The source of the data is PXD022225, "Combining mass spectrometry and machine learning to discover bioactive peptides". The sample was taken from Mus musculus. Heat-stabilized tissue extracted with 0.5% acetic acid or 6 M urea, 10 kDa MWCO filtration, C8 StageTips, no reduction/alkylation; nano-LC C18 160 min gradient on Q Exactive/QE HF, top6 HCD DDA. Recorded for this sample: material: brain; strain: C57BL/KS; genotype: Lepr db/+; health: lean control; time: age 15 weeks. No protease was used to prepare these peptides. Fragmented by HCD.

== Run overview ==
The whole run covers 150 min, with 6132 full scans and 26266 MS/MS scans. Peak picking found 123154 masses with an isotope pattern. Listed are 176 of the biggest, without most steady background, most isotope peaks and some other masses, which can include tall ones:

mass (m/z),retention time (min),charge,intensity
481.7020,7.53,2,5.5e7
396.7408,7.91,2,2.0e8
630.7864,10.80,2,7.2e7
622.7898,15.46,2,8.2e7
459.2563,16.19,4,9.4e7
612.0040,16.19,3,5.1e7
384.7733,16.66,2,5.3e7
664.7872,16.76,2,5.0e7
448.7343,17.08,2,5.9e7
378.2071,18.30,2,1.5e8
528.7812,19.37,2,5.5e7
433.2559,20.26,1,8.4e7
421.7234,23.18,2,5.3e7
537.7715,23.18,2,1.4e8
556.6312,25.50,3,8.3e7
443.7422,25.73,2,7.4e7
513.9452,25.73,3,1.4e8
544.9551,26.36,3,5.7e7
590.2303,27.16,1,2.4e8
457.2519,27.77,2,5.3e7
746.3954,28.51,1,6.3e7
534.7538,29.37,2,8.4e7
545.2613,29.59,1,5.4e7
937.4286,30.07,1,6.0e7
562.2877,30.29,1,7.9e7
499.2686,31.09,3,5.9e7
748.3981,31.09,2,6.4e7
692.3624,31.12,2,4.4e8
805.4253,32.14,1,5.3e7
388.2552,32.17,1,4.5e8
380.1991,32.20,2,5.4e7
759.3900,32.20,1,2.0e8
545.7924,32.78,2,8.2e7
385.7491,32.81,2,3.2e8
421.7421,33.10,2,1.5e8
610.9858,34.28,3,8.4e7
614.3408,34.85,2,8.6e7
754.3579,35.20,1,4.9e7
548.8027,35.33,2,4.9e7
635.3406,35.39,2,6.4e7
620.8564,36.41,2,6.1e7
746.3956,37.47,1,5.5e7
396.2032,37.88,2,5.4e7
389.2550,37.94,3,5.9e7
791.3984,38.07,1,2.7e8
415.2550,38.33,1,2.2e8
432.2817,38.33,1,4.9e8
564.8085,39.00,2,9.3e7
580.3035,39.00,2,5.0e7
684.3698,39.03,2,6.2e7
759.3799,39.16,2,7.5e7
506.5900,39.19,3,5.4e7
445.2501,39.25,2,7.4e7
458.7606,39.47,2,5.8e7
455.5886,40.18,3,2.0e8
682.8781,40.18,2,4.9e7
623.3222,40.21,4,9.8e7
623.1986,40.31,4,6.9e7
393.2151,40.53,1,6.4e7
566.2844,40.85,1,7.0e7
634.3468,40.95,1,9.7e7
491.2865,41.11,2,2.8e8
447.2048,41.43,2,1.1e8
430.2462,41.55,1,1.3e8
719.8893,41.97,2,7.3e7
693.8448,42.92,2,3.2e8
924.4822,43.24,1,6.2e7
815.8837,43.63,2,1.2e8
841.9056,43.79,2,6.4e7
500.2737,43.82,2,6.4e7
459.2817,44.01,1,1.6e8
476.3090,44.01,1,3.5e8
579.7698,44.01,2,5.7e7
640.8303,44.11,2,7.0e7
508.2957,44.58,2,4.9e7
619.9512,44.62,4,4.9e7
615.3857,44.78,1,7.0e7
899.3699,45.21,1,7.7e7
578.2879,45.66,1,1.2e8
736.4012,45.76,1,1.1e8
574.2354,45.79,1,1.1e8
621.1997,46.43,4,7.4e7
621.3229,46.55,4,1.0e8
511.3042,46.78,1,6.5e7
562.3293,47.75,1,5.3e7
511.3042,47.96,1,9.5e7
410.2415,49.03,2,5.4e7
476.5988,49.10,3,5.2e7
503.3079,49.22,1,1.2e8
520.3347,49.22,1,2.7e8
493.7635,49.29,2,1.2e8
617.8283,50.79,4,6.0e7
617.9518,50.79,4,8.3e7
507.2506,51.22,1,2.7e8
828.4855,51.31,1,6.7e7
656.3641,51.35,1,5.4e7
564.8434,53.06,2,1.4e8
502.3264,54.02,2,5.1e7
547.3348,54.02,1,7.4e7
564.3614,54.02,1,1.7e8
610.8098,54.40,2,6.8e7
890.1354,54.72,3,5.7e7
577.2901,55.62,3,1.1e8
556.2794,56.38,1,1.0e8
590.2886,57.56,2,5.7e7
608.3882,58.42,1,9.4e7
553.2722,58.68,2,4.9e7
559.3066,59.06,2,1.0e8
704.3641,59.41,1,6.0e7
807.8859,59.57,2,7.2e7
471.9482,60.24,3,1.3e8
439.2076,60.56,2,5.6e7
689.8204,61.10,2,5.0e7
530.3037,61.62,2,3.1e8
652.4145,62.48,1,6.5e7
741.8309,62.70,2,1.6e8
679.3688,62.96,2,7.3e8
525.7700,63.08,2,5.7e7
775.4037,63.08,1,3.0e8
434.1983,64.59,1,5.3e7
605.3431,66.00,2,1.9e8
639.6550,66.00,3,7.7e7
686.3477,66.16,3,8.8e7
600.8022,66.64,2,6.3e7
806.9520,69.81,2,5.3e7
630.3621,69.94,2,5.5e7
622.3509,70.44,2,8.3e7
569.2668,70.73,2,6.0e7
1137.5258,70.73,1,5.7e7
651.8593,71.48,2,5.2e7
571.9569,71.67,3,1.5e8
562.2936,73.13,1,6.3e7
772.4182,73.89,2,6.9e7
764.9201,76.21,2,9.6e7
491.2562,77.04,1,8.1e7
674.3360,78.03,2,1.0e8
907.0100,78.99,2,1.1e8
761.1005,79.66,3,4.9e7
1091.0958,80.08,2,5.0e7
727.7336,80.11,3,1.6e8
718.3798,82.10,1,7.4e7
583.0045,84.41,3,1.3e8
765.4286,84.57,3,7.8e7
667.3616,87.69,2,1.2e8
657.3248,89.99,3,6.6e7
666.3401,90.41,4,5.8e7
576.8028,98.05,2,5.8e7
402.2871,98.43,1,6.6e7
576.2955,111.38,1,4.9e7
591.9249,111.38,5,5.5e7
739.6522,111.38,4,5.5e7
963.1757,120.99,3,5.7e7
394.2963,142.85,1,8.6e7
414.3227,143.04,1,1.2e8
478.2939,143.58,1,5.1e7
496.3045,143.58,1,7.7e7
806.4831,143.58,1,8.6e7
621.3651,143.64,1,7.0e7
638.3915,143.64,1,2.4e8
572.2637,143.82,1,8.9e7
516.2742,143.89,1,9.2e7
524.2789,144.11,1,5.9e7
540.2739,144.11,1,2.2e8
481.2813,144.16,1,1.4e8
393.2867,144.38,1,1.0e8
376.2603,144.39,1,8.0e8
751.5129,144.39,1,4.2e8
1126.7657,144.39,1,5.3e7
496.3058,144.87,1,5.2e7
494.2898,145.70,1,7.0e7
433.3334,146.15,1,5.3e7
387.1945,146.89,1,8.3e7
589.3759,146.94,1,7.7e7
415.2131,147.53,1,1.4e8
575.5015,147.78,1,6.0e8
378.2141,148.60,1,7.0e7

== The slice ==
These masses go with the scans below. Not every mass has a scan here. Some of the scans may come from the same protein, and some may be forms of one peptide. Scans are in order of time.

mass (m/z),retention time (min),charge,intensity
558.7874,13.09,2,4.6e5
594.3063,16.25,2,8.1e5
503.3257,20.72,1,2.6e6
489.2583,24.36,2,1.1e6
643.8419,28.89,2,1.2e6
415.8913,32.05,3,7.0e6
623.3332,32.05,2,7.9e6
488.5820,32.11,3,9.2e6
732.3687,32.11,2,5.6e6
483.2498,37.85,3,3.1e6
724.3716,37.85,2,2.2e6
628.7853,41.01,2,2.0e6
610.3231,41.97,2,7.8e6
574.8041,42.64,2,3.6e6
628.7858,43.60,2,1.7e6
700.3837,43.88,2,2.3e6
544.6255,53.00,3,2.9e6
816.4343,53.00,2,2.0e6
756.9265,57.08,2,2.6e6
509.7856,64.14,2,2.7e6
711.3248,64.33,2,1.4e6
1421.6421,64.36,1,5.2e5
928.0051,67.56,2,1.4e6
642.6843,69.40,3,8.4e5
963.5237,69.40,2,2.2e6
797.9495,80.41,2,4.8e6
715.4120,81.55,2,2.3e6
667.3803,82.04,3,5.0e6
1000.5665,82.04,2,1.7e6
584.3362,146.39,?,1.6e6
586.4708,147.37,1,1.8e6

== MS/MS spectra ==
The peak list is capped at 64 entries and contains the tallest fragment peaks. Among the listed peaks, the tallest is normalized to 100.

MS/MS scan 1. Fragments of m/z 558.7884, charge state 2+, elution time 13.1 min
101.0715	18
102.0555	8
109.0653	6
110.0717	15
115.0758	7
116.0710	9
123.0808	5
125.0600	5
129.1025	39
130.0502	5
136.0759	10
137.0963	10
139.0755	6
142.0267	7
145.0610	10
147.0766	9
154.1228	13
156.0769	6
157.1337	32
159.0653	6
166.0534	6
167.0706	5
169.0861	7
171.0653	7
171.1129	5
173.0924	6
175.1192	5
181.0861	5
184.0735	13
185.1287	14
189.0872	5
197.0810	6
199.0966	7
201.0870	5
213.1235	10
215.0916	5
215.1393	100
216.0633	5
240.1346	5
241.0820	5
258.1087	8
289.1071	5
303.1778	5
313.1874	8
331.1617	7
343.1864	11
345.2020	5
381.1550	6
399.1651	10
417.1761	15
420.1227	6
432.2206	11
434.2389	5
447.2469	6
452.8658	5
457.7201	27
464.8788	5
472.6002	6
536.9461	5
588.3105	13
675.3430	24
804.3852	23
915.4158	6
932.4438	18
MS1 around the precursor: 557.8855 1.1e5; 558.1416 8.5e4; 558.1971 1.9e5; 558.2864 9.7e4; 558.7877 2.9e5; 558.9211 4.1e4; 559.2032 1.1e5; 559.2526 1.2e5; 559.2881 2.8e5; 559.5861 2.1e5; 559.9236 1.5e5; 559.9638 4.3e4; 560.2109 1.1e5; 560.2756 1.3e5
Sequences that fit:
1. AIQESGVERQ 0.99
Protein: Proteasome subunit beta type-6 (Psmb6, Q60692)
Interpreted peaks:
101.0715 → immonium Q
102.0555 → immonium E
130.0502 → y1-NH3
147.0766 → y1
157.1337 → a2
185.1287 → b2
303.1778 → y2
313.1874 → b3
432.2206 → y3
457.7201 → y8-H2O²⁺
588.3105 → y5
675.3430 → y6
804.3852 → y7
915.4158 → y8-NH3
932.4438 → y8

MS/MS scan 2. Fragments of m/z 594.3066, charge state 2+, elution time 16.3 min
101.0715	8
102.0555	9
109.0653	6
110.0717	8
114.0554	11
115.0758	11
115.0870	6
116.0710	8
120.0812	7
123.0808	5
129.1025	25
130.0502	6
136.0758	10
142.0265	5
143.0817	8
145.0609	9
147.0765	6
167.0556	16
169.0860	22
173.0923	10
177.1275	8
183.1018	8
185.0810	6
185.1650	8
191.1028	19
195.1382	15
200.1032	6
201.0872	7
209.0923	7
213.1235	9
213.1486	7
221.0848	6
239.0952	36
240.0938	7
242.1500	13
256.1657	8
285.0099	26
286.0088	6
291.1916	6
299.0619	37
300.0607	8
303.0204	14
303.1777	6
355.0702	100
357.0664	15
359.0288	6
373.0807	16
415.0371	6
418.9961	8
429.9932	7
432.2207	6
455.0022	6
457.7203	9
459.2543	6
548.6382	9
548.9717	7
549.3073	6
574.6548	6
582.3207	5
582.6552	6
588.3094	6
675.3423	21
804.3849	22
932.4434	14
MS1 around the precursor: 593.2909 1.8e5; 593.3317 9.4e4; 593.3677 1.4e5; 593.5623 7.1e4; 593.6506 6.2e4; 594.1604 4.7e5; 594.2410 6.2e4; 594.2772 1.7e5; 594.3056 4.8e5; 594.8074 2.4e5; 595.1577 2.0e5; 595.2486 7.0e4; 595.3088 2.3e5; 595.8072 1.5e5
Compared with scan 1, this peptide measures about 71.04 Da heavier. The peaks in common include scan 1's y1, y2, y3, y5, y6, y7 and y8. Moved by the same mass: that scan's b2 to 256.1657 (b3 here).
Sequences that fit:
1. AAIQESGVERQ 0.99
Protein: Proteasome subunit beta type-6 (Psmb6, Q60692)
Interpreted peaks:
101.0715 → immonium Q
102.0555 → immonium E
115.0870 → a2
130.0502 → y1-NH3
143.0817 → b2
147.0765 → y1
256.1657 → b3
303.1777 → y2
432.2207 → y3
457.7203 → y8-H2O²⁺
588.3094 → y5
675.3423 → y6
804.3849 → y7
932.4434 → y8

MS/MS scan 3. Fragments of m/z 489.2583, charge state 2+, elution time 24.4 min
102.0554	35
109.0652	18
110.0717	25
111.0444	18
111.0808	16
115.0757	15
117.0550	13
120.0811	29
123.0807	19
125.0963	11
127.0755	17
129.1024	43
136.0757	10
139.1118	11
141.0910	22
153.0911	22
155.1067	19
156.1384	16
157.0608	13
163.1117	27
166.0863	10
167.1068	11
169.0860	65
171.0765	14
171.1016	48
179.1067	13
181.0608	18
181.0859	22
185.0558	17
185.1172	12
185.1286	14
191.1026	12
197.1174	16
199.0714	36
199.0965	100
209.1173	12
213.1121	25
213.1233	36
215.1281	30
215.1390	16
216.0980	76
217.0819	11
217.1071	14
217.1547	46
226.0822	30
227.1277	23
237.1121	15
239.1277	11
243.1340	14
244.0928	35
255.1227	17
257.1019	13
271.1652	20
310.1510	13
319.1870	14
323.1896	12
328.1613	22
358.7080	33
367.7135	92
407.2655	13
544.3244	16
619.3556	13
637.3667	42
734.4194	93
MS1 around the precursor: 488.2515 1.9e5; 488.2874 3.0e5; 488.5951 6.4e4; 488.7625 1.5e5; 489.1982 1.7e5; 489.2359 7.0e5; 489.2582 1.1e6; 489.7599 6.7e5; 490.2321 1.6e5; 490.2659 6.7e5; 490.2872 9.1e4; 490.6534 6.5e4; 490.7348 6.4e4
Sequences that fit:
1. NEPPLVHTA 0.98
Protein: Proteasome subunit beta type-6 (Psmb6, Q60692)
Interpreted peaks:
102.0554 → immonium E
110.0717 → immonium H
191.1026 → y2
216.0980 → a2
226.0822 → b2-H2O
244.0928 → b2
310.1510 → y3-H2O
319.1870 → y6²⁺
328.1613 → y3
358.7080 → y7-H2O²⁺
367.7135 → y7²⁺
407.2655 → internal PPLV
544.3244 → internal PPLVH
619.3556 → y6-H2O
637.3667 → y6
734.4194 → y7

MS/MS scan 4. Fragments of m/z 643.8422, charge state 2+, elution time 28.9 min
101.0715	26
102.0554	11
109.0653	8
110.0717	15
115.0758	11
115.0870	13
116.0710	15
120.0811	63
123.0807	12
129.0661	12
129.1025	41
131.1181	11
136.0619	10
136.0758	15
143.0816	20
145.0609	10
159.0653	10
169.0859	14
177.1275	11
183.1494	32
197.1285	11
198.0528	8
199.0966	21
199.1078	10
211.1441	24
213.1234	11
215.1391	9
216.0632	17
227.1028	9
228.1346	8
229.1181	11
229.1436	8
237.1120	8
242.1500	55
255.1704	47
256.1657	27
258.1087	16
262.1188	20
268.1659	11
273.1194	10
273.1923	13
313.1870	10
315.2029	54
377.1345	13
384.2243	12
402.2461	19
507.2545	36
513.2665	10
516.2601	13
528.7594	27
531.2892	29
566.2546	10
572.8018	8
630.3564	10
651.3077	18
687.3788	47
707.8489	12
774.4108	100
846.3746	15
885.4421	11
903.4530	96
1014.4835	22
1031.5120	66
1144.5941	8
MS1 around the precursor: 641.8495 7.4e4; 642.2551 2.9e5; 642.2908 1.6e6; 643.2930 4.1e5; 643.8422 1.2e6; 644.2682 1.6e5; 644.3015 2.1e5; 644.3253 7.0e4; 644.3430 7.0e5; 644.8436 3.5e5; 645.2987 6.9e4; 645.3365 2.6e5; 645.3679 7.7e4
Relative to scan 2, this peptide measures about 99.07 Da heavier. Recurring here: that scan's b2 and b3. Moved by the same mass: that scan's y2 to 402.2461 (y3 here), y3 to 531.2892 (y4 here), y5 to 687.3788 (y6 here), y6 to 774.4108 (y7 here), y7 to 903.4530 (y8 here).
Sequences that fit:
1. AAIQESGVERQV 0.99
Protein: Proteasome subunit beta type-6 (Psmb6, Q60692)
Interpreted peaks:
101.0715 → immonium Q
102.0554 → immonium E
115.0870 → a2
143.0816 → b2
145.0609 → internal SG
228.1346 → y2-H2O
229.1181 → y2-NH3
242.1500 → internal IQ
256.1657 → b3
258.1087 → internal QE
313.1870 → internal AIQ
384.2243 → b4
402.2461 → y3
507.2545 → y9-H2O²⁺
513.2665 → b5
516.2601 → y9²⁺
531.2892 → y4
572.8018 → y10²⁺
630.3564 → y5
687.3788 → y6
774.4108 → y7
903.4530 → y8
1014.4835 → y9-NH3
1031.5120 → y9
1144.5941 → y10

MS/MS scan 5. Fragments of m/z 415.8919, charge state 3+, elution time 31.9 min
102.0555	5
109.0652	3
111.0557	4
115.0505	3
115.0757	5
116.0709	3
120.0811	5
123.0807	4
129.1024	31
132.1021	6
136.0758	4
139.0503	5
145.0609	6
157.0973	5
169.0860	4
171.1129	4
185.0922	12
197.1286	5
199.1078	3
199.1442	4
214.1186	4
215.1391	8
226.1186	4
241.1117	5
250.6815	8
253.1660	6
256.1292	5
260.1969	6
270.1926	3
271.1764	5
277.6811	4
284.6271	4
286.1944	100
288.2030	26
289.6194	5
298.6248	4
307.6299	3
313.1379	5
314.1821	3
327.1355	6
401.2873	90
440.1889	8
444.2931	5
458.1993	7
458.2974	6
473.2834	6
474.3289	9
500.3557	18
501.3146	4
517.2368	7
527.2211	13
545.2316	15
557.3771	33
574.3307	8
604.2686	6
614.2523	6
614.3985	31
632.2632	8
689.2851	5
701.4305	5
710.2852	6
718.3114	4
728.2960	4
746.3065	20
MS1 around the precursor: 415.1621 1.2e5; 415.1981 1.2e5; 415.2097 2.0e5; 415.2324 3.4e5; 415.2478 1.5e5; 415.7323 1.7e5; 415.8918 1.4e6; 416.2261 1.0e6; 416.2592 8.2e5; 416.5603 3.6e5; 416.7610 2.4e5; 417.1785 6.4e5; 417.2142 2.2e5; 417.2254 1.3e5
Sequences that fit:
1. ERDGSSGGVIRL 0.99
Protein: Proteasome subunit beta type-6 (Psmb6, Q60692)
Interpreted peaks:
102.0555 → a1
115.0505 → internal GG
129.1024 → internal GV-CO
132.1021 → y1
145.0609 → internal GS
157.0973 → internal GV
214.1186 → internal GGV
250.6815 → y4²⁺
270.1926 → y2-H2O
271.1764 → y2-NH3
288.2030 → y2
307.6299 → b6-H2O²⁺
401.2873 → y3
440.1889 → b4-H2O
458.1993 → b4
500.3557 → y4
517.2368 → a5
527.2211 → b5-H2O
545.2316 → b5
557.3771 → y5
604.2686 → a6
614.2523 → b6-H2O
614.3985 → y6
632.2632 → b6
689.2851 → b7
701.4305 → y7
718.3114 → a8
728.2960 → b8-H2O
746.3065 → b8

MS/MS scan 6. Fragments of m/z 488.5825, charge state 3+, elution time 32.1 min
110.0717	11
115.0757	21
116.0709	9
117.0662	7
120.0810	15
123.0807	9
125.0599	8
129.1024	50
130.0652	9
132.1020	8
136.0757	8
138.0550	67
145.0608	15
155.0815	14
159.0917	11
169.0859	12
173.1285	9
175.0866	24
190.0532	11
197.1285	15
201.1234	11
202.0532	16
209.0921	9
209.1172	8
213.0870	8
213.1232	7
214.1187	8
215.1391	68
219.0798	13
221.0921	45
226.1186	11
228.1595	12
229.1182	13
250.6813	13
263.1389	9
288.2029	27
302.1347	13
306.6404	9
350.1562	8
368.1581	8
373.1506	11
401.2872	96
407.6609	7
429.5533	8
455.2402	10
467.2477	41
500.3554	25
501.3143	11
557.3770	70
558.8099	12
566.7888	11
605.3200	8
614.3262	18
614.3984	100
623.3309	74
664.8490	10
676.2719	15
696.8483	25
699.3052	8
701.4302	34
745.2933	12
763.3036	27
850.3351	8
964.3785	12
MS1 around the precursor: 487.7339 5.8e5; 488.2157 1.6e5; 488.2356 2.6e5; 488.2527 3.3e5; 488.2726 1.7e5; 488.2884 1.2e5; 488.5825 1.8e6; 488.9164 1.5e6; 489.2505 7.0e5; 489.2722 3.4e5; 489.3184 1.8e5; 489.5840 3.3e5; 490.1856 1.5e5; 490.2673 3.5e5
Compared with scan 5, the neutral mass is about 218.07 Da heavier. Shared peaks include that scan's y1, y2, y3, y4, y4²⁺, y5, y6 and y7. Shifted by that mass: scan 5's b4 to 676.2719 (b6 here), b5 to 763.3036 (b7 here), b6 to 850.3351 (b8 here), b8 to 964.3785 (b10 here).
Sequences that fit:
1. AM[+15.9949]ERDGSSGGVIRL 0.99
Protein: Proteasome subunit beta type-6 (Psmb6, Q60692)
Interpreted peaks:
117.0662 → internal GS-CO
132.1020 → y1
145.0608 → internal GS
155.0815 → b2-CH4SO
214.1187 → internal GGV
219.0798 → b2
250.6813 → y4²⁺
288.2029 → y2
373.1506 → b7-H2O²⁺
401.2872 → y3
467.2477 → precursor-CH4SO³⁺
500.3554 → y4
557.3770 → y5
558.8099 → y11²⁺
614.3262 → y12-H2O²⁺
614.3984 → y6
623.3309 → y12²⁺
664.8490 → y13-CH4SO²⁺
676.2719 → b6
696.8483 → y13²⁺
699.3052 → b7-CH4SO
701.4302 → y7
745.2933 → b7-H2O
763.3036 → b7
850.3351 → b8
964.3785 → b10

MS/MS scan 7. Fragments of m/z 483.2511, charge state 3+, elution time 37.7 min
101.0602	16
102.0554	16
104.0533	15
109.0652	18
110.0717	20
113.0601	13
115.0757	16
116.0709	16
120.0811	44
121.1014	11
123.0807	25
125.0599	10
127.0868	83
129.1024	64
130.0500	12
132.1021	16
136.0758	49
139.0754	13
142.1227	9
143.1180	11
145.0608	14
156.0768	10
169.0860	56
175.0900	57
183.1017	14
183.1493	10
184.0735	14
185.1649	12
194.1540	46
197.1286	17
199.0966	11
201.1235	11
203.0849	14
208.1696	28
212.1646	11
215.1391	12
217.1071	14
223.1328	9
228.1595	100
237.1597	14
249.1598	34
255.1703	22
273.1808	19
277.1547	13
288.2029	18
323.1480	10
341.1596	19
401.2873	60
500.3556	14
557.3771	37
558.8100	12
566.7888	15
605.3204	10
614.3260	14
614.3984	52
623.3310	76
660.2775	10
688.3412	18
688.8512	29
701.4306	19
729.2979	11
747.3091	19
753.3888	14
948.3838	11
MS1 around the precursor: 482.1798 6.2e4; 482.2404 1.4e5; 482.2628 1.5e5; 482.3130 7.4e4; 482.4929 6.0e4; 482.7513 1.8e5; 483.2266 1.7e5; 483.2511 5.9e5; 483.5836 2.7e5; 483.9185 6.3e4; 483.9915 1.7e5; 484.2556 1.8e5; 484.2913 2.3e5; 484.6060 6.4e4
Compared with scan 6, this peptide measures about 15.99 Da lighter. Shared peaks include scan 6's y2, y3, y4, y5, y6, y7, y11²⁺ and y12²⁺. Shifted by that mass, divided by the ion's charge: that scan's b2 to 203.0849, b6 to 660.2775, b7 to 747.3091, b10 to 948.3838, y13²⁺ to 688.8512.
Sequences that fit:
1. AMERDGSSGGVIRL 0.99
Protein: Proteasome subunit beta type-6 (Psmb6, Q60692)
Interpreted peaks:
102.0554 → immonium E
104.0533 → immonium M
132.1021 → y1
175.0900 → a2
203.0849 → b2
288.2029 → y2
401.2873 → y3
500.3556 → y4
557.3771 → y5
558.8100 → y11²⁺
614.3260 → y12-H2O²⁺
614.3984 → y6
623.3310 → y12²⁺
660.2775 → b6
688.8512 → y13²⁺
701.4306 → y7
729.2979 → b7-H2O
747.3091 → b7
948.3838 → b10

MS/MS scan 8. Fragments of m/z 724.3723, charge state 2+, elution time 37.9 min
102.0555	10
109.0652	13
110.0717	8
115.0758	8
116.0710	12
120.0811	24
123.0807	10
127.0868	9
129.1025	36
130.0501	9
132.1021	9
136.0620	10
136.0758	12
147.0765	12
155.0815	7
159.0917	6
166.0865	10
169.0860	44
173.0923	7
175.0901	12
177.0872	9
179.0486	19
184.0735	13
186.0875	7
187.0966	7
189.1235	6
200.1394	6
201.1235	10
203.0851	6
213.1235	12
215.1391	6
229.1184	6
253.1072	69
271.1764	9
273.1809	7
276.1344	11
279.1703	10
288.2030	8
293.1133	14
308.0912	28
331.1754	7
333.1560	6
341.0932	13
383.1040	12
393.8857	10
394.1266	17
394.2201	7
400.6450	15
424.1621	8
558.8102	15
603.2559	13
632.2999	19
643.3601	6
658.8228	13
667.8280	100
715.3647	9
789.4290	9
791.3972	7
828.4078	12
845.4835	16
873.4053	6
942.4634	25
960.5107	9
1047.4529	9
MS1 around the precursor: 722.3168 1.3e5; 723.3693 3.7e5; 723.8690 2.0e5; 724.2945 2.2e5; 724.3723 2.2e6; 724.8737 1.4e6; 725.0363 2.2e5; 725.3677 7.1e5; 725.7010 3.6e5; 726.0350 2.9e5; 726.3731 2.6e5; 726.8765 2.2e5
Same neutral mass as scan 7, in a different charge state and at about the same time. The peaks in common include that scan's b2, y1, y2 and y11²⁺.
Sequences that fit:
1. AMERDGSSGGVIRL 0.90
Protein: Proteasome subunit beta type-6 (Psmb6, Q60692)
Interpreted peaks:
102.0555 → immonium E
132.1021 → y1
175.0901 → a2
203.0851 → b2
271.1764 → y2-NH3
288.2030 → y2
558.8102 → y11²⁺
603.2559 → b5
658.8228 → b13²⁺
715.3647 → precursor-H2O²⁺
845.4835 → y9
960.5107 → y10
1047.4529 → b11

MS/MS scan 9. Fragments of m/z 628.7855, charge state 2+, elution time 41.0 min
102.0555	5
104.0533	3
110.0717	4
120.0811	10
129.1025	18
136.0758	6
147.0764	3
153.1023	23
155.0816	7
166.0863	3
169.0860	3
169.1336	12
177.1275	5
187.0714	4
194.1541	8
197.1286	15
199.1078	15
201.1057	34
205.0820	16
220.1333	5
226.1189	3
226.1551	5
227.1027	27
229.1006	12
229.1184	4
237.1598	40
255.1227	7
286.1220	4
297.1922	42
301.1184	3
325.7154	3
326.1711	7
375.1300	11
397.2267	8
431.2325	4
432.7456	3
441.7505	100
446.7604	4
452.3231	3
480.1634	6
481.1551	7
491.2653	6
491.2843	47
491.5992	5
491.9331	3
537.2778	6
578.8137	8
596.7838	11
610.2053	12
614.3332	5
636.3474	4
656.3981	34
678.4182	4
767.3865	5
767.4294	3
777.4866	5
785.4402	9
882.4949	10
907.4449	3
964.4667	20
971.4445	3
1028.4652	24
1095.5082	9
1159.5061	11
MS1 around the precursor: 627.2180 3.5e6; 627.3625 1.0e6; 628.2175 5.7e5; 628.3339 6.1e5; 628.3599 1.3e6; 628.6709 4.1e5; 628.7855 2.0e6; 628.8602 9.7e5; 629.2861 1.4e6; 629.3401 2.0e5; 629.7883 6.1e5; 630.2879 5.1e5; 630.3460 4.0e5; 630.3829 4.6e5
Sequences that fit:
1. PMGGM[+15.9949]MVRQSF 0.95
Protein: Proteasome subunit beta type-6 (Psmb6, Q60692)
Interpreted peaks:
104.0533 → immonium M
120.0811 → immonium F
166.0863 → y1
201.1057 → a2
229.1006 → b2
286.1220 → b3
537.2778 → y4
596.7838 → precursor-CH4SO²⁺
636.3474 → y5
767.3865 → y6
907.4449 → y8-CH4SO
964.4667 → y9-CH4SO
971.4445 → y8
1028.4652 → y9
1095.5082 → y10-CH4SO
1159.5061 → y10

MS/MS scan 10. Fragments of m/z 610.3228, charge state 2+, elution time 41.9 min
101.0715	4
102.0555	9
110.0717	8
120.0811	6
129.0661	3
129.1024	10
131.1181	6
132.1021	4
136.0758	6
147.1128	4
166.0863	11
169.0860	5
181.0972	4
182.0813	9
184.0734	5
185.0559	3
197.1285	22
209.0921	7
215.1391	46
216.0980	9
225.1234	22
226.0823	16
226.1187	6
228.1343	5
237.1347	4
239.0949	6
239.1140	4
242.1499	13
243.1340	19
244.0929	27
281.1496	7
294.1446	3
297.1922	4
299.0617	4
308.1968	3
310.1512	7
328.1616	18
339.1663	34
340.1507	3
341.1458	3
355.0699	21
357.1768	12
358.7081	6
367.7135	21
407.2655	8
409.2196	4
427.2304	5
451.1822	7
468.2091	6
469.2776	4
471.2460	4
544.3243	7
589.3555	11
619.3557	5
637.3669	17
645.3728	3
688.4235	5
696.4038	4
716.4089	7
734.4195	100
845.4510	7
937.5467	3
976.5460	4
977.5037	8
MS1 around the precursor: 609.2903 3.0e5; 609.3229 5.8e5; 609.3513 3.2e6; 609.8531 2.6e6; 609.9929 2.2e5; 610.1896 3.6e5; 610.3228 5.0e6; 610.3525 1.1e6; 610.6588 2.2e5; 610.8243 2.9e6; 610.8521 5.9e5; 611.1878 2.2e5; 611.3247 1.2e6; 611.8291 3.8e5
Compared with scan 3, the neutral mass is about 242.13 Da heavier. The peaks in common include scan 3's y3, y6, y7 and y7²⁺.
Sequences that fit:
1. ELNEPPLVHTA 0.99
Protein: Proteasome subunit beta type-6 (Psmb6, Q60692)
Interpreted peaks:
102.0555 → a1
110.0717 → immonium H
215.1391 → a2
216.0980 → internal NE-CO
225.1234 → b2-H2O
226.0823 → internal NE-H2O
228.1343 → internal LN
237.1347 → internal VH
239.1140 → internal HT
243.1340 → b2
244.0929 → internal NE
308.1968 → internal PPL
310.1512 → y3-H2O
328.1616 → y3
339.1663 → b3-H2O
340.1507 → b3-NH3
341.1458 → internal NEP
357.1768 → b3
358.7081 → y7-H2O²⁺
367.7135 → y7²⁺
407.2655 → internal PPLV
409.2196 → y4-H2O
427.2304 → y4
468.2091 → b4-H2O
544.3243 → internal PPLVH
619.3557 → y6-H2O
637.3669 → y6
645.3728 → internal PPLVHT
716.4089 → y7-H2O
734.4195 → y7
845.4510 → y8-H2O
977.5037 → y9

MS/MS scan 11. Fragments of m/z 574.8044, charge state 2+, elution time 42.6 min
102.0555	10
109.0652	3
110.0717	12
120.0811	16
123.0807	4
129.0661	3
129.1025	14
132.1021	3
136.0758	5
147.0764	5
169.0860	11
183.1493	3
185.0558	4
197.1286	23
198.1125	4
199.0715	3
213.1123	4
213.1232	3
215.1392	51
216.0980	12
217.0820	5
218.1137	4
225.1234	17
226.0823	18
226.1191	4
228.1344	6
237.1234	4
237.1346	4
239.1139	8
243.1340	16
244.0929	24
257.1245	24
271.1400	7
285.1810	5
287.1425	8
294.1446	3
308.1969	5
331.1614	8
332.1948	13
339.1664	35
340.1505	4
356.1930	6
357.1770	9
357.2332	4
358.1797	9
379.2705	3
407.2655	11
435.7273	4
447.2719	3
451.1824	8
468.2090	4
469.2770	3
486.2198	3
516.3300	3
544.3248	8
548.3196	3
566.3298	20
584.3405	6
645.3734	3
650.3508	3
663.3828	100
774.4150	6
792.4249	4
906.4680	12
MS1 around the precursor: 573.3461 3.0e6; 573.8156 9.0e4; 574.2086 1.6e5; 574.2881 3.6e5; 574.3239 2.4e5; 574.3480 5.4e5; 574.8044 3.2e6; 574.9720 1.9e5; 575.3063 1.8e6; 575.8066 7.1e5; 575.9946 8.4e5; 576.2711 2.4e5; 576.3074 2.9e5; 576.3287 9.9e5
Compared with scan 10, the neutral mass is about 71.04 Da lighter. Shared peaks include that scan's b2 and b3. Moved by the same mass, divided by the ion's charge: that scan's y3 to 257.1245 (y2 here), y4 to 356.1930 (y3 here), y6 to 566.3298 (y5 here), y7 to 663.3828 (y6 here), y7²⁺ to 332.1948 (y6²⁺ here).
Sequences that fit:
1. ELNEPPLVHT 0.99
Protein: Proteasome subunit beta type-6 (Psmb6, Q60692)
Interpreted peaks:
102.0555 → a1
110.0717 → immonium H
215.1392 → a2
216.0980 → internal NE-CO
225.1234 → b2-H2O
226.0823 → internal NE-H2O
228.1344 → internal LN
237.1346 → internal VH
239.1139 → y2-H2O
243.1340 → b2
244.0929 → internal NE
257.1245 → y2
308.1969 → internal PPL
332.1948 → y6²⁺
339.1664 → b3-H2O
340.1505 → b3-NH3
356.1930 → y3
357.1770 → b3
407.2655 → internal PPLV
447.2719 → internal PLVH
468.2090 → b4-H2O
469.2770 → y4
486.2198 → b4
544.3248 → internal PPLVH
548.3196 → y5-H2O
566.3298 → y5
645.3734 → y6-H2O
663.3828 → y6
774.4150 → y7-H2O
792.4249 → y7
906.4680 → y8

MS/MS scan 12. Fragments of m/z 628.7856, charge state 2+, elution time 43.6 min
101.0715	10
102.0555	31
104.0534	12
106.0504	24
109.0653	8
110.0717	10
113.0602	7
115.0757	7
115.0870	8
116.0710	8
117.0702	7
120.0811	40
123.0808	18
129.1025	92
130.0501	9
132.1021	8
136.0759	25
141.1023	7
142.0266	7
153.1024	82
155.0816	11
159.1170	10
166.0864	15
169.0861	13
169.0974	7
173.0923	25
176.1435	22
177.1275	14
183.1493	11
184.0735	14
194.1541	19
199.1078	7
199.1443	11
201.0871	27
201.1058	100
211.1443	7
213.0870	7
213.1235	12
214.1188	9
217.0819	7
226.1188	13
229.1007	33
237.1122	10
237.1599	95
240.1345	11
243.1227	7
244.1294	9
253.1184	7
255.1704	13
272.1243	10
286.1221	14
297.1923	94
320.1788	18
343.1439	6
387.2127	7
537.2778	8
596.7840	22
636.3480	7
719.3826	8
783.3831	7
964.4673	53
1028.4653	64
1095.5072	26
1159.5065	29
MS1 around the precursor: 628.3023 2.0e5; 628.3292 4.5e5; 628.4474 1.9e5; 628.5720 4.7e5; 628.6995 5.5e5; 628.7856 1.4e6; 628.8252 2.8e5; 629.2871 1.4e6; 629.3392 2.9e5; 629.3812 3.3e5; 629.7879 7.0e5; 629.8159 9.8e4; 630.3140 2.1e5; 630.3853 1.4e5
Same precursor as scan 9, but 3 min later. A modification may sit on another residue here, which would move the fragments between the two sites. Shared peaks include scan 9's b2, b3, y1, y4, y5, y9 and y10.
Sequences that fit:
1. PMGGMM[+15.9949]VRQSF 0.95
Protein: Proteasome subunit beta type-6 (Psmb6, Q60692)
Interpreted peaks:
101.0715 → immonium Q
104.0534 → immonium M
120.0811 → immonium F
166.0864 → y1
201.1058 → a2
229.1007 → b2
253.1184 → y2
286.1221 → b3
343.1439 → b4
537.2778 → y4
596.7840 → precursor-CH4SO²⁺
636.3480 → y5
719.3826 → y6-CH4SO
783.3831 → y6
964.4673 → y9-CH4SO
1028.4653 → y9
1095.5072 → y10-CH4SO
1159.5065 → y10

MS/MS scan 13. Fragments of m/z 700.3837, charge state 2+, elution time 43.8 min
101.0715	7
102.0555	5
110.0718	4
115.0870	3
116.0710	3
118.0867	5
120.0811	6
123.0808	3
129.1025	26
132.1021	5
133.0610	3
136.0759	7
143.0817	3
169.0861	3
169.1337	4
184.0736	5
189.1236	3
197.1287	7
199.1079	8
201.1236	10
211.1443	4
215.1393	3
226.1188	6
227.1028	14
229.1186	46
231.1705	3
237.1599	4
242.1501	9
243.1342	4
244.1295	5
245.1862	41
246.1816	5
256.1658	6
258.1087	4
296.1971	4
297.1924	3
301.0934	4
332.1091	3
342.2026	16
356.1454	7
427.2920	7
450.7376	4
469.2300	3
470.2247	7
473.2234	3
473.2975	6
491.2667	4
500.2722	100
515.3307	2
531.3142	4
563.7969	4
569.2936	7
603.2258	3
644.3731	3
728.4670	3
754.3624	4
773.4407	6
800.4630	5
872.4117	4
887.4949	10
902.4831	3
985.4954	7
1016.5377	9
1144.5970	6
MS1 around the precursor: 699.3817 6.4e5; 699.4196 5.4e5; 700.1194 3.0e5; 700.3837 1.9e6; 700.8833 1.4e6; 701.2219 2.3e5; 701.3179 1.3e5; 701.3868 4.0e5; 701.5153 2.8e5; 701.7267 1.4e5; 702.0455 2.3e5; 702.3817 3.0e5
Against scan 4, this peptide measures about 113.08 Da heavier. Recurring here: scan 4's b2 and b3. Moved by the same mass: scan 4's y3 to 515.3307 (y4 here), y4 to 644.3731 (y5 here), y6 to 800.4630 (y7 here), y7 to 887.4949 (y8 here), y8 to 1016.5377 (y9 here).
Sequences that fit:
1. AAIQESGVERQVL 0.90
Protein: Proteasome subunit beta type-6 (Psmb6, Q60692)
Interpreted peaks:
101.0715 → immonium Q
102.0555 → immonium E
115.0870 → a2
132.1021 → y1
143.0817 → b2
231.1705 → y2
256.1658 → b3
342.2026 → y3-NH3
515.3307 → y4
563.7969 → y10-H2O²⁺
644.3731 → y5
800.4630 → y7
887.4949 → y8
1016.5377 → y9
1144.5970 → y10

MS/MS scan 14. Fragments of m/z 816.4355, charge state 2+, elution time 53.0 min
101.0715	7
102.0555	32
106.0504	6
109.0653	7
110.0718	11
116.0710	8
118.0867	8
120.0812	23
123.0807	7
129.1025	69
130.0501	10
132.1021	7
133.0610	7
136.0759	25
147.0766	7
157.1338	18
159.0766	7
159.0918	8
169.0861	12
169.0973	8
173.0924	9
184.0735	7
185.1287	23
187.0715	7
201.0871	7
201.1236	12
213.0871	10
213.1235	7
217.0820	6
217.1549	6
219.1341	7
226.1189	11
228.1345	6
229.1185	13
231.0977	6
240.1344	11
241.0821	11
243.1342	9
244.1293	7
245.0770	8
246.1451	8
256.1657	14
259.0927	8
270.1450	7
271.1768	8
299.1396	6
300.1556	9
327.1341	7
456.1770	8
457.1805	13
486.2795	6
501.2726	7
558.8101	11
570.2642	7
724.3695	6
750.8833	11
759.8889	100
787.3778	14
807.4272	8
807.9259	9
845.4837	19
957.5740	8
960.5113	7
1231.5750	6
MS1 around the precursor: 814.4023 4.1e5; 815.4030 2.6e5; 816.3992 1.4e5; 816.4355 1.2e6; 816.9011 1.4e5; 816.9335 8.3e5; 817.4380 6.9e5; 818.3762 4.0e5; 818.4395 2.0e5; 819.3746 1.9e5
Compared with scan 8, this peptide measures about 184.13 Da heavier. Recurring here: that scan's y1, y9, y10 and y11²⁺. Shifted by that mass, divided by the ion's charge: that scan's b5 to 787.3778 (b7 here), b11 to 1231.5750 (b13 here), b13²⁺ to 750.8833 (b15²⁺ here).
Sequences that fit:
1. ALAMERDGSSGGVIRL 0.90
Protein: Proteasome subunit beta type-6 (Psmb6, Q60692)
Interpreted peaks:
102.0555 → immonium E
132.1021 → y1
157.1338 → a2
185.1287 → b2
256.1657 → b3
271.1768 → y2-NH3
558.8101 → y11²⁺
724.3695 → y14²⁺
750.8833 → b15²⁺
787.3778 → b7
807.4272 → precursor-H2O²⁺
807.9259 → precursor-H2O²⁺ M+1
845.4837 → y9
960.5113 → y10
1231.5750 → b13

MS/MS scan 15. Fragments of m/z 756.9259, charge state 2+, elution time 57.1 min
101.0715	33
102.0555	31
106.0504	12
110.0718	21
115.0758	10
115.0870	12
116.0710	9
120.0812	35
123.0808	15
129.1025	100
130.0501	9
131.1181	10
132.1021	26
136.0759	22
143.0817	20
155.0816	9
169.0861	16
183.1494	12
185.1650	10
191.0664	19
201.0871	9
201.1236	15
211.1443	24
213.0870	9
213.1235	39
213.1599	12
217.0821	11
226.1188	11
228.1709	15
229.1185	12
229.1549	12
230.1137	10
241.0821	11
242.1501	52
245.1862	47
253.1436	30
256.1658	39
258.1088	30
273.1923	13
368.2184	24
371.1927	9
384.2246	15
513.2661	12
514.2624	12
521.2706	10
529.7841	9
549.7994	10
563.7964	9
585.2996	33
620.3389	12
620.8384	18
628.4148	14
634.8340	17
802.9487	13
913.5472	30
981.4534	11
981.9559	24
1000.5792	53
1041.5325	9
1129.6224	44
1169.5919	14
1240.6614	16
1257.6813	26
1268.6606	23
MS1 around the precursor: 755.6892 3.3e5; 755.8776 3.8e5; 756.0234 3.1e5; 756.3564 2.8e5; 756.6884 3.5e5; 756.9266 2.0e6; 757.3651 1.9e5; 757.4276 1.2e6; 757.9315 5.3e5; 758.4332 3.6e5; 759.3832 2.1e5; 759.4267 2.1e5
Relative to scan 13, this peptide measures about 113.08 Da heavier. Shared peaks include scan 13's b2, b3 and y1. Shifted by that mass: scan 13's y4 to 628.4148 (y5 here), y7 to 913.5472 (y8 here), y8 to 1000.5792 (y9 here), y9 to 1129.6224 (y10 here), y10 to 1257.6813 (y11 here).
Sequences that fit:
1. AAIQESGVERQVLL 0.99
Protein: Proteasome subunit beta type-6 (Psmb6, Q60692)
Interpreted peaks:
101.0715 → immonium Q
102.0555 → immonium E
115.0870 → a2
132.1021 → y1
143.0817 → b2
228.1709 → a3
245.1862 → y2
256.1658 → b3
371.1927 → internal IQE
384.2246 → b4
513.2661 → b5
521.2706 → b10²⁺
585.2996 → b11²⁺
620.3389 → y11-H2O²⁺
620.8384 → y11-H2O²⁺ M+1
628.4148 → y5
634.8340 → b12²⁺
913.5472 → y8
1000.5792 → y9
1041.5325 → b10
1129.6224 → y10
1169.5919 → b11
1240.6614 → y11-NH3
1257.6813 → y11
1268.6606 → b12

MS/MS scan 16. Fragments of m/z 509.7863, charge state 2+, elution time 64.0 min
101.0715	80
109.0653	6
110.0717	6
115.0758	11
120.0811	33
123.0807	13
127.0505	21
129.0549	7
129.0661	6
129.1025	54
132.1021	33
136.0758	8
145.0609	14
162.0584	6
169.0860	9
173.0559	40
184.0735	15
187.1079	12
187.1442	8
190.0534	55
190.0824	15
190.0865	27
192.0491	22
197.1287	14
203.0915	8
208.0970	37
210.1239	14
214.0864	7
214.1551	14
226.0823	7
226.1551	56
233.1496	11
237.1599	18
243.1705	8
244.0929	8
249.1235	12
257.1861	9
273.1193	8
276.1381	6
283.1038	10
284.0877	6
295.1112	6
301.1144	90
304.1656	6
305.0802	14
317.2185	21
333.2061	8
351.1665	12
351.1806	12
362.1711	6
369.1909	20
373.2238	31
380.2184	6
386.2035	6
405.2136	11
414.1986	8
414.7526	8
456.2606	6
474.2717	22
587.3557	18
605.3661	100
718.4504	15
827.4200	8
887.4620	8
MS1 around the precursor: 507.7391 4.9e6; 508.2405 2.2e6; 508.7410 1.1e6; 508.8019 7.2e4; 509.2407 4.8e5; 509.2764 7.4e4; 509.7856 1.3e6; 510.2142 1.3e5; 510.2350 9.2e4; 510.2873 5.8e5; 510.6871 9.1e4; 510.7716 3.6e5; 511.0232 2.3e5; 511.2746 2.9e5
Sequences that fit:
1. GDQIPKFTI 0.95
Protein: Proteasome subunit beta type-6 (Psmb6, Q60692)
Interpreted peaks:
101.0715 → immonium Q
120.0811 → immonium F
132.1021 → y1
145.0609 → a2
173.0559 → b2
233.1496 → y2
273.1193 → a3
283.1038 → b3-H2O
284.0877 → b3-NH3
301.1144 → b3
373.2238 → internal PKF
380.2184 → y3
386.2035 → a4
414.1986 → b4
414.7526 → y7-H2O²⁺
474.2717 → internal PKFT
587.3557 → y5-H2O
605.3661 → y5
718.4504 → y6
887.4620 → b8

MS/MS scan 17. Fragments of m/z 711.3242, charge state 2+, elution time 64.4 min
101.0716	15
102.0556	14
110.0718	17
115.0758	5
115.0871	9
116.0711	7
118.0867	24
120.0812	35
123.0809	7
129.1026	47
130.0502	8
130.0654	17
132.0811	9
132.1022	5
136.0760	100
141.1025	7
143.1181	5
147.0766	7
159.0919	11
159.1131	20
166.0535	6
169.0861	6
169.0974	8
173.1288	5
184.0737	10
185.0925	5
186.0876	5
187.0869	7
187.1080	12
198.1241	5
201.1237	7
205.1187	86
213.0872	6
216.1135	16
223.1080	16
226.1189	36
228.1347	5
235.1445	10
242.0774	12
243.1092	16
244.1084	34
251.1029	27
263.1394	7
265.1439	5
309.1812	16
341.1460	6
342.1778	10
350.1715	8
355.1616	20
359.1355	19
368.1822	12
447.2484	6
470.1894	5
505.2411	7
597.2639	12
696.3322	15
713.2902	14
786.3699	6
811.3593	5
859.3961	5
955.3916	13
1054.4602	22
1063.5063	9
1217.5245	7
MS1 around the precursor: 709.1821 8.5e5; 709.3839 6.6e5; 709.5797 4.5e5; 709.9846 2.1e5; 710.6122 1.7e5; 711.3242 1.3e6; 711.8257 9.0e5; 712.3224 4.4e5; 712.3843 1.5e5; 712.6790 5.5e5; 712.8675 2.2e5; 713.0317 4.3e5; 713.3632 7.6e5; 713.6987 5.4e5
Sequences that fit:
1. GWDPQEGGQVYSV 0.99
Protein: Proteasome subunit beta type-6 (Psmb6, Q60692)
Interpreted peaks:
101.0716 → immonium Q
102.0556 → immonium E
118.0867 → y1
136.0760 → immonium Y
159.0919 → immonium W
185.0925 → internal DP-CO
186.0876 → internal GQ
187.1080 → y2-H2O
198.1241 → internal PQ-CO
205.1187 → y2
213.0872 → internal DP
216.1135 → a2
223.1080 → internal YS-CO
226.1189 → internal PQ
228.1347 → internal QV
235.1445 → internal VY-CO
243.1092 → internal GGQ
244.1084 → b2
251.1029 → internal YS
263.1394 → internal VY
341.1460 → internal DPQ
342.1778 → internal GGQV
350.1715 → y3-H2O
355.1616 → internal PQE
359.1355 → b3
368.1822 → y3
470.1894 → internal DPQE
597.2639 → internal PQEGGQ
713.2902 → b6
955.3916 → b9
1054.4602 → b10
1063.5063 → y10
1217.5245 → b11

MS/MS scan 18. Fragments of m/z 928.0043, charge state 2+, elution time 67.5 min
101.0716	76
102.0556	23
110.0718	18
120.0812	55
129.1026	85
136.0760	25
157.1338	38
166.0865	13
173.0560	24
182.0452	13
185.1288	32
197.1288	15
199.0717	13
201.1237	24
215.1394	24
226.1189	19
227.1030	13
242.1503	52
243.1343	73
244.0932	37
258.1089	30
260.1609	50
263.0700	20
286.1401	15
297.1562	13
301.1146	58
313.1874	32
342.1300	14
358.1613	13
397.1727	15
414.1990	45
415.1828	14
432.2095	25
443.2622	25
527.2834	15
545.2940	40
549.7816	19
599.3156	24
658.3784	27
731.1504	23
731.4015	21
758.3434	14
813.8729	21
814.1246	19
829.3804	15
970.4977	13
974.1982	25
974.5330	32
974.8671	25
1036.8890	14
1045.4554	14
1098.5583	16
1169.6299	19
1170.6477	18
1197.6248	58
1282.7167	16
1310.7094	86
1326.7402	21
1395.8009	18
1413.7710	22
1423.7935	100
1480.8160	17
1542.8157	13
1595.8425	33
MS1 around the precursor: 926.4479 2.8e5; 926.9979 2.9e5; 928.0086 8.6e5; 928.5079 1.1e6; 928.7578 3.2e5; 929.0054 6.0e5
Against scan 1, the neutral mass is about 738.43 Da heavier. Shared peaks include scan 1's b2 and b3. Shifted by that mass: that scan's y3 to 1170.6477 (y10 here), y5 to 1326.7402 (y12 here), y6 to 1413.7710 (y13 here), y7 to 1542.8157 (y14 here).
Sequences that fit:
1. AIQESGVERQVLLGDQI 0.99
Protein: Proteasome subunit beta type-6 (Psmb6, Q60692)
Interpreted peaks:
101.0716 → immonium Q
102.0556 → immonium E
157.1338 → a2
173.0560 → internal GD
185.1288 → b2
242.1503 → y2-H2O
243.1343 → y2-NH3
244.0932 → internal DQ
258.1089 → internal QE
260.1609 → y2
286.1401 → internal GVE
301.1146 → internal GDQ
313.1874 → b3
358.1613 → y3-NH3
414.1990 → y4-H2O
415.1828 → y4-NH3
432.2095 → y4
527.2834 → y5-H2O
545.2940 → y5
549.7816 → b10²⁺
599.3156 → b11²⁺
658.3784 → y6
970.4977 → b9
1098.5583 → b10
1169.6299 → a11
1170.6477 → y10
1197.6248 → b11
1282.7167 → a12
1310.7094 → b12
1326.7402 → y12
1395.8009 → a13
1413.7710 → y13
1423.7935 → b13
1480.8160 → b14
1542.8157 → y14
1595.8425 → b15

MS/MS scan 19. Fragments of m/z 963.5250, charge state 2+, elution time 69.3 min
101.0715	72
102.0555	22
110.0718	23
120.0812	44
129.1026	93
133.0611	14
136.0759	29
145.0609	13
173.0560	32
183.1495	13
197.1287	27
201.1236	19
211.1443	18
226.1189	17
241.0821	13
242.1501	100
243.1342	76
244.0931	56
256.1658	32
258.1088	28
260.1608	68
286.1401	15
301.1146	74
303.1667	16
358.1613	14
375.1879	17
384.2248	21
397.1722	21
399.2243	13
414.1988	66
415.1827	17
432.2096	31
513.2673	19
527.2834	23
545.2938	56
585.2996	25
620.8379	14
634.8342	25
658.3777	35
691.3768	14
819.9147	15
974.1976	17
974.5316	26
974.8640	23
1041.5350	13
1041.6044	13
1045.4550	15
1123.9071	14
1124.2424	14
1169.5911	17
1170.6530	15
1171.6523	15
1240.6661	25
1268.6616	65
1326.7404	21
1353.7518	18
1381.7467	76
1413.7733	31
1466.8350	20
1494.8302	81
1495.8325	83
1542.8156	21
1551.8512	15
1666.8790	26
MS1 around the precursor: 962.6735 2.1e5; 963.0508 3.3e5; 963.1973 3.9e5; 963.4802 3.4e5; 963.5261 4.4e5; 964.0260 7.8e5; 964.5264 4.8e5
Relative to scan 18, this peptide measures about 71.04 Da heavier. The peaks in common include scan 18's y2, y4, y5, y6, y10, y12, y13 and y14. Shifted by that mass, divided by the ion's charge: that scan's b2 to 256.1658 (b3 here), b3 to 384.2248 (b4 here), b9 to 1041.5350 (b10 here), b10 to 1169.5911 (b11 here), b10²⁺ to 585.2996 (b11²⁺ here).
Sequences that fit:
1. AAIQESGVERQVLLGDQI 0.99
Protein: Proteasome subunit beta type-6 (Psmb6, Q60692)
Interpreted peaks:
101.0715 → immonium Q
102.0555 → immonium E
145.0609 → internal SG
173.0560 → internal GD
242.1501 → y2-H2O
243.1342 → y2-NH3
244.0931 → internal DQ
256.1658 → b3
258.1088 → internal QE
260.1608 → y2
286.1401 → internal GVE
301.1146 → internal GDQ
358.1613 → y3-NH3
375.1879 → y3
384.2248 → b4
399.2243 → internal LLGD
414.1988 → y4-H2O
415.1827 → y4-NH3
432.2096 → y4
513.2673 → b5
527.2834 → y5-H2O
545.2938 → y5
585.2996 → b11²⁺
634.8342 → b12²⁺
658.3777 → y6
691.3768 → b13²⁺
1041.5350 → b10
1041.6044 → y9
1169.5911 → b11
1170.6530 → y10
1171.6523 → y10 M+1
1240.6661 → a12
1268.6616 → b12
1326.7404 → y12
1353.7518 → a13
1381.7467 → b13
1413.7733 → y13
1466.8350 → a14
1494.8302 → b14
1495.8325 → b14 M+1
1542.8156 → y14
1551.8512 → b15
1666.8790 → b16

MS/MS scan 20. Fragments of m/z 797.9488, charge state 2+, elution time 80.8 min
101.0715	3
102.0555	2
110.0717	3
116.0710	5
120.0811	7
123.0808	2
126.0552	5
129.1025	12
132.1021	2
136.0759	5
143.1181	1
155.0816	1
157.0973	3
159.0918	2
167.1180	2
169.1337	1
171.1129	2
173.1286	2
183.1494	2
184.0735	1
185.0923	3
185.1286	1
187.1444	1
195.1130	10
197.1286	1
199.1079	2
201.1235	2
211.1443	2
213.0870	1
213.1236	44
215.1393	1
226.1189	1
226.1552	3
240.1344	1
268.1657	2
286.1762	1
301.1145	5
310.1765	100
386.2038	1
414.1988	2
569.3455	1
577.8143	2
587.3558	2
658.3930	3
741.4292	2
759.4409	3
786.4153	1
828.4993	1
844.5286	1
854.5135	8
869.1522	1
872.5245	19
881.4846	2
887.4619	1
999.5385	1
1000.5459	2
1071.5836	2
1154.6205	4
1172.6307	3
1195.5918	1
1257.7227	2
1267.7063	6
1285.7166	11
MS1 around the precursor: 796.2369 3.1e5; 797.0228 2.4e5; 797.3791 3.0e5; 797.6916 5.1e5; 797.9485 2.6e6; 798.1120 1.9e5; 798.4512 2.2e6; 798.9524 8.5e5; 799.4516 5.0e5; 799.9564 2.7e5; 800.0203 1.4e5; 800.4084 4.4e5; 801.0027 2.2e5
Relative to scan 16, the neutral mass is about 576.33 Da heavier. Recurring here: that scan's b3, b4 and b8.
Sequences that fit:
1. GDQIPKFTIATLPPP 0.99
Protein: Proteasome subunit beta type-6 (Psmb6, Q60692)
Interpreted peaks:
101.0715 → immonium Q
116.0710 → y1
120.0811 → immonium F
183.1494 → internal IP-CO
185.1286 → internal IA
187.1444 → internal TI-CO
195.1130 → y2-H2O
197.1286 → internal TI-H2O
211.1443 → internal IP
213.1236 → y2
215.1393 → internal TI
226.1552 → internal PK
268.1657 → internal TIA-H2O
286.1762 → internal TIA
301.1145 → b3
310.1765 → y3
386.2038 → a4
414.1988 → b4
577.8143 → b11-H2O²⁺
587.3558 → internal PKFTI
658.3930 → internal PKFTIA
786.4153 → b7
887.4619 → b8
1000.5459 → b9
1071.5836 → b10
1154.6205 → b11-H2O
1172.6307 → b11
1257.7227 → a12
1267.7063 → b12-H2O
1285.7166 → b12

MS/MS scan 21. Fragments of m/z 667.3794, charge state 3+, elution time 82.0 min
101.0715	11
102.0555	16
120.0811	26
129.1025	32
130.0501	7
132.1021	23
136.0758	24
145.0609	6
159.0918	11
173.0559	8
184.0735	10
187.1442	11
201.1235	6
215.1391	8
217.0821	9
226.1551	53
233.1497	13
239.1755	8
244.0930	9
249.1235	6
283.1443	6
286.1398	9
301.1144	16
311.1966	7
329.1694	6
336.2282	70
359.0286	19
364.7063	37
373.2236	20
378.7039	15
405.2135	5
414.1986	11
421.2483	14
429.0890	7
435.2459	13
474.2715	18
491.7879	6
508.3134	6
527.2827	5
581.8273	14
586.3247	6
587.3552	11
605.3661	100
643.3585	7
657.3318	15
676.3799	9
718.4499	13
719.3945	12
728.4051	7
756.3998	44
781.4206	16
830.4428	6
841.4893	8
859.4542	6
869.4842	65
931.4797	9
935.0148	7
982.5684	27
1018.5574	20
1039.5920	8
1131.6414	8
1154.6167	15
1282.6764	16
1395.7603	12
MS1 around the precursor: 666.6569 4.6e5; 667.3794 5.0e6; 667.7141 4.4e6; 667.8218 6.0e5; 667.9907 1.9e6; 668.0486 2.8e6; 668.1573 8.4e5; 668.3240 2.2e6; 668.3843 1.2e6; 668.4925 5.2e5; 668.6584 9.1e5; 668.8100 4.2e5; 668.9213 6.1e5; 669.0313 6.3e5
Relative to scan 16, this peptide measures about 981.56 Da heavier. Shared peaks include scan 16's y1, y2, y5 and y6. Moved by the same mass: scan 16's b2 to 1154.6167 (b11 here), b3 to 1282.6764 (b12 here), b4 to 1395.7603 (b13 here).
Sequences that fit:
1. SGVERQVLLGDQIPKFTI 0.99
Protein: Proteasome subunit beta type-6 (Psmb6, Q60692)
Interpreted peaks:
101.0715 → immonium Q
102.0555 → immonium E
120.0811 → immonium F
132.1021 → y1
145.0609 → b2
173.0559 → internal GD
215.1391 → y2-H2O
226.1551 → internal PK
233.1497 → y2
244.0930 → internal DQ
249.1235 → internal FT
286.1398 → internal GVE
301.1144 → internal GDQ
329.1694 → b6²⁺
373.2236 → internal PKF
378.7039 → b7²⁺
414.1986 → internal LGDQ
435.2459 → b8²⁺
474.2715 → internal PKFT
491.7879 → b9²⁺
508.3134 → y4
587.3552 → y5-H2O
605.3661 → y5
657.3318 → b6
718.4499 → y6
728.4051 → a7
756.3998 → b7
841.4893 → a8
869.4842 → b8
935.0148 → b17²⁺
982.5684 → b9
1018.5574 → y9
1039.5920 → b10
1131.6414 → y10
1154.6167 → b11
1282.6764 → b12
1395.7603 → b13

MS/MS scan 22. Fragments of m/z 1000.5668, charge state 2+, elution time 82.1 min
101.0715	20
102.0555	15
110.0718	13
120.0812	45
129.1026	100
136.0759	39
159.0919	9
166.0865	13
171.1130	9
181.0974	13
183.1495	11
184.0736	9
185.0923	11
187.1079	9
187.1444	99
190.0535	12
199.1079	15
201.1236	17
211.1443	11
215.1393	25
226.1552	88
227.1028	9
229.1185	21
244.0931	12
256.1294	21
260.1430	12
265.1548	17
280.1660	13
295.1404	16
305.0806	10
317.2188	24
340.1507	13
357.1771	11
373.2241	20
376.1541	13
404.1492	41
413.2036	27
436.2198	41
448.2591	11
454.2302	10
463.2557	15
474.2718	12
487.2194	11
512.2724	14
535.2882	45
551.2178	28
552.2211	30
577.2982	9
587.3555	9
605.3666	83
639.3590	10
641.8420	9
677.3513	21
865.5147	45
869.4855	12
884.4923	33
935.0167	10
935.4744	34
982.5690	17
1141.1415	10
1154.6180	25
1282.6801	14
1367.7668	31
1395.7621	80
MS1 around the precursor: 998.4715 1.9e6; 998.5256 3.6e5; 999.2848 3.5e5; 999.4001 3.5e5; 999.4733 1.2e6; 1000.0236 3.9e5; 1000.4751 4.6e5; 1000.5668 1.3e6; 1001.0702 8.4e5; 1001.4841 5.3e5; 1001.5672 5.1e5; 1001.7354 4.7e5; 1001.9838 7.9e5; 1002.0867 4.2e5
The same neutral mass as scan 21, at another charge and at about the same time. Recurring here: scan 21's b8, b9, b11, b12, b13, b17²⁺ and y5.
Sequences that fit:
1. SGVERQVLLGDQIPKFTI 0.90
Protein: Proteasome subunit beta type-6 (Psmb6, Q60692)
Interpreted peaks:
101.0715 → immonium Q
102.0555 → immonium E
120.0812 → immonium F
215.1393 → y2-H2O
357.1771 → internal DQI
373.2241 → internal PKF
454.2302 → internal DQIP
474.2718 → internal PKFT
587.3555 → y5-H2O
605.3666 → y5
641.8420 → b12²⁺
869.4855 → b8
884.4923 → b16²⁺
935.0167 → b17²⁺
982.5690 → b9
1154.6180 → b11
1282.6801 → b12
1367.7668 → a13
1395.7621 → b13

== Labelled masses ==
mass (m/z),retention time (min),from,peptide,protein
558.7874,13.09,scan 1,AIQESGVERQ,Psmb6
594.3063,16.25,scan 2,AAIQESGVERQ,Psmb6
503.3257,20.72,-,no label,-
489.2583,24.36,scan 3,NEPPLVHTA,Psmb6
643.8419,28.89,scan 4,AAIQESGVERQV,Psmb6
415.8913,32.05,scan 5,ERDGSSGGVIRL,Psmb6
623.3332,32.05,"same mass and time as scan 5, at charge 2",ERDGSSGGVIRL,Psmb6
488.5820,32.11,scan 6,AM[+15.9949]ERDGSSGGVIRL,Psmb6
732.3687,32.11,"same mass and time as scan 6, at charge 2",AM[+15.9949]ERDGSSGGVIRL,Psmb6
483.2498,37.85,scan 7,AMERDGSSGGVIRL,Psmb6
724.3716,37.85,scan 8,AMERDGSSGGVIRL,Psmb6
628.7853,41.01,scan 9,PMGGM[+15.9949]MVRQSF,Psmb6
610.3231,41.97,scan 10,ELNEPPLVHTA,Psmb6
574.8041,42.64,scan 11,ELNEPPLVHT,Psmb6
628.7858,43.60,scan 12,PMGGMM[+15.9949]VRQSF,Psmb6
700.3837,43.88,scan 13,AAIQESGVERQVL,Psmb6
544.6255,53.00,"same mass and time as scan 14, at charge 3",ALAMERDGSSGGVIRL,Psmb6
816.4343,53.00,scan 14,ALAMERDGSSGGVIRL,Psmb6
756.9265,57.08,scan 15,AAIQESGVERQVLL,Psmb6
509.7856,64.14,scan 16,GDQIPKFTI,Psmb6
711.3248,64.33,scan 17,GWDPQEGGQVYSV,Psmb6
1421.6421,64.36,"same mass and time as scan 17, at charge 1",GWDPQEGGQVYSV,Psmb6
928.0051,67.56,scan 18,AIQESGVERQVLLGDQI,Psmb6
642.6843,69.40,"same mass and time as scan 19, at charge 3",AAIQESGVERQVLLGDQI,Psmb6
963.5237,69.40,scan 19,AAIQESGVERQVLLGDQI,Psmb6
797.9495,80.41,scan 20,GDQIPKFTIATLPPP,Psmb6
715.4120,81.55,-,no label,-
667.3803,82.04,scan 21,SGVERQVLLGDQIPKFTI,Psmb6
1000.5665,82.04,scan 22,SGVERQVLLGDQIPKFTI,Psmb6
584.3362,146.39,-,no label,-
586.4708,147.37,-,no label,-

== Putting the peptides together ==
- Scans 1, 2, 3, 4, 5, 6, 7, 8, 9, 10, 11, 12, 13, 14, 15, 16, 17, 18, 19, 20, 21 and 22: 18 peptides of Proteasome subunit beta type-6 (Psmb6, Q60692). These scans cover residues 102-112, 135-158 and 194-238 of its 238 residues.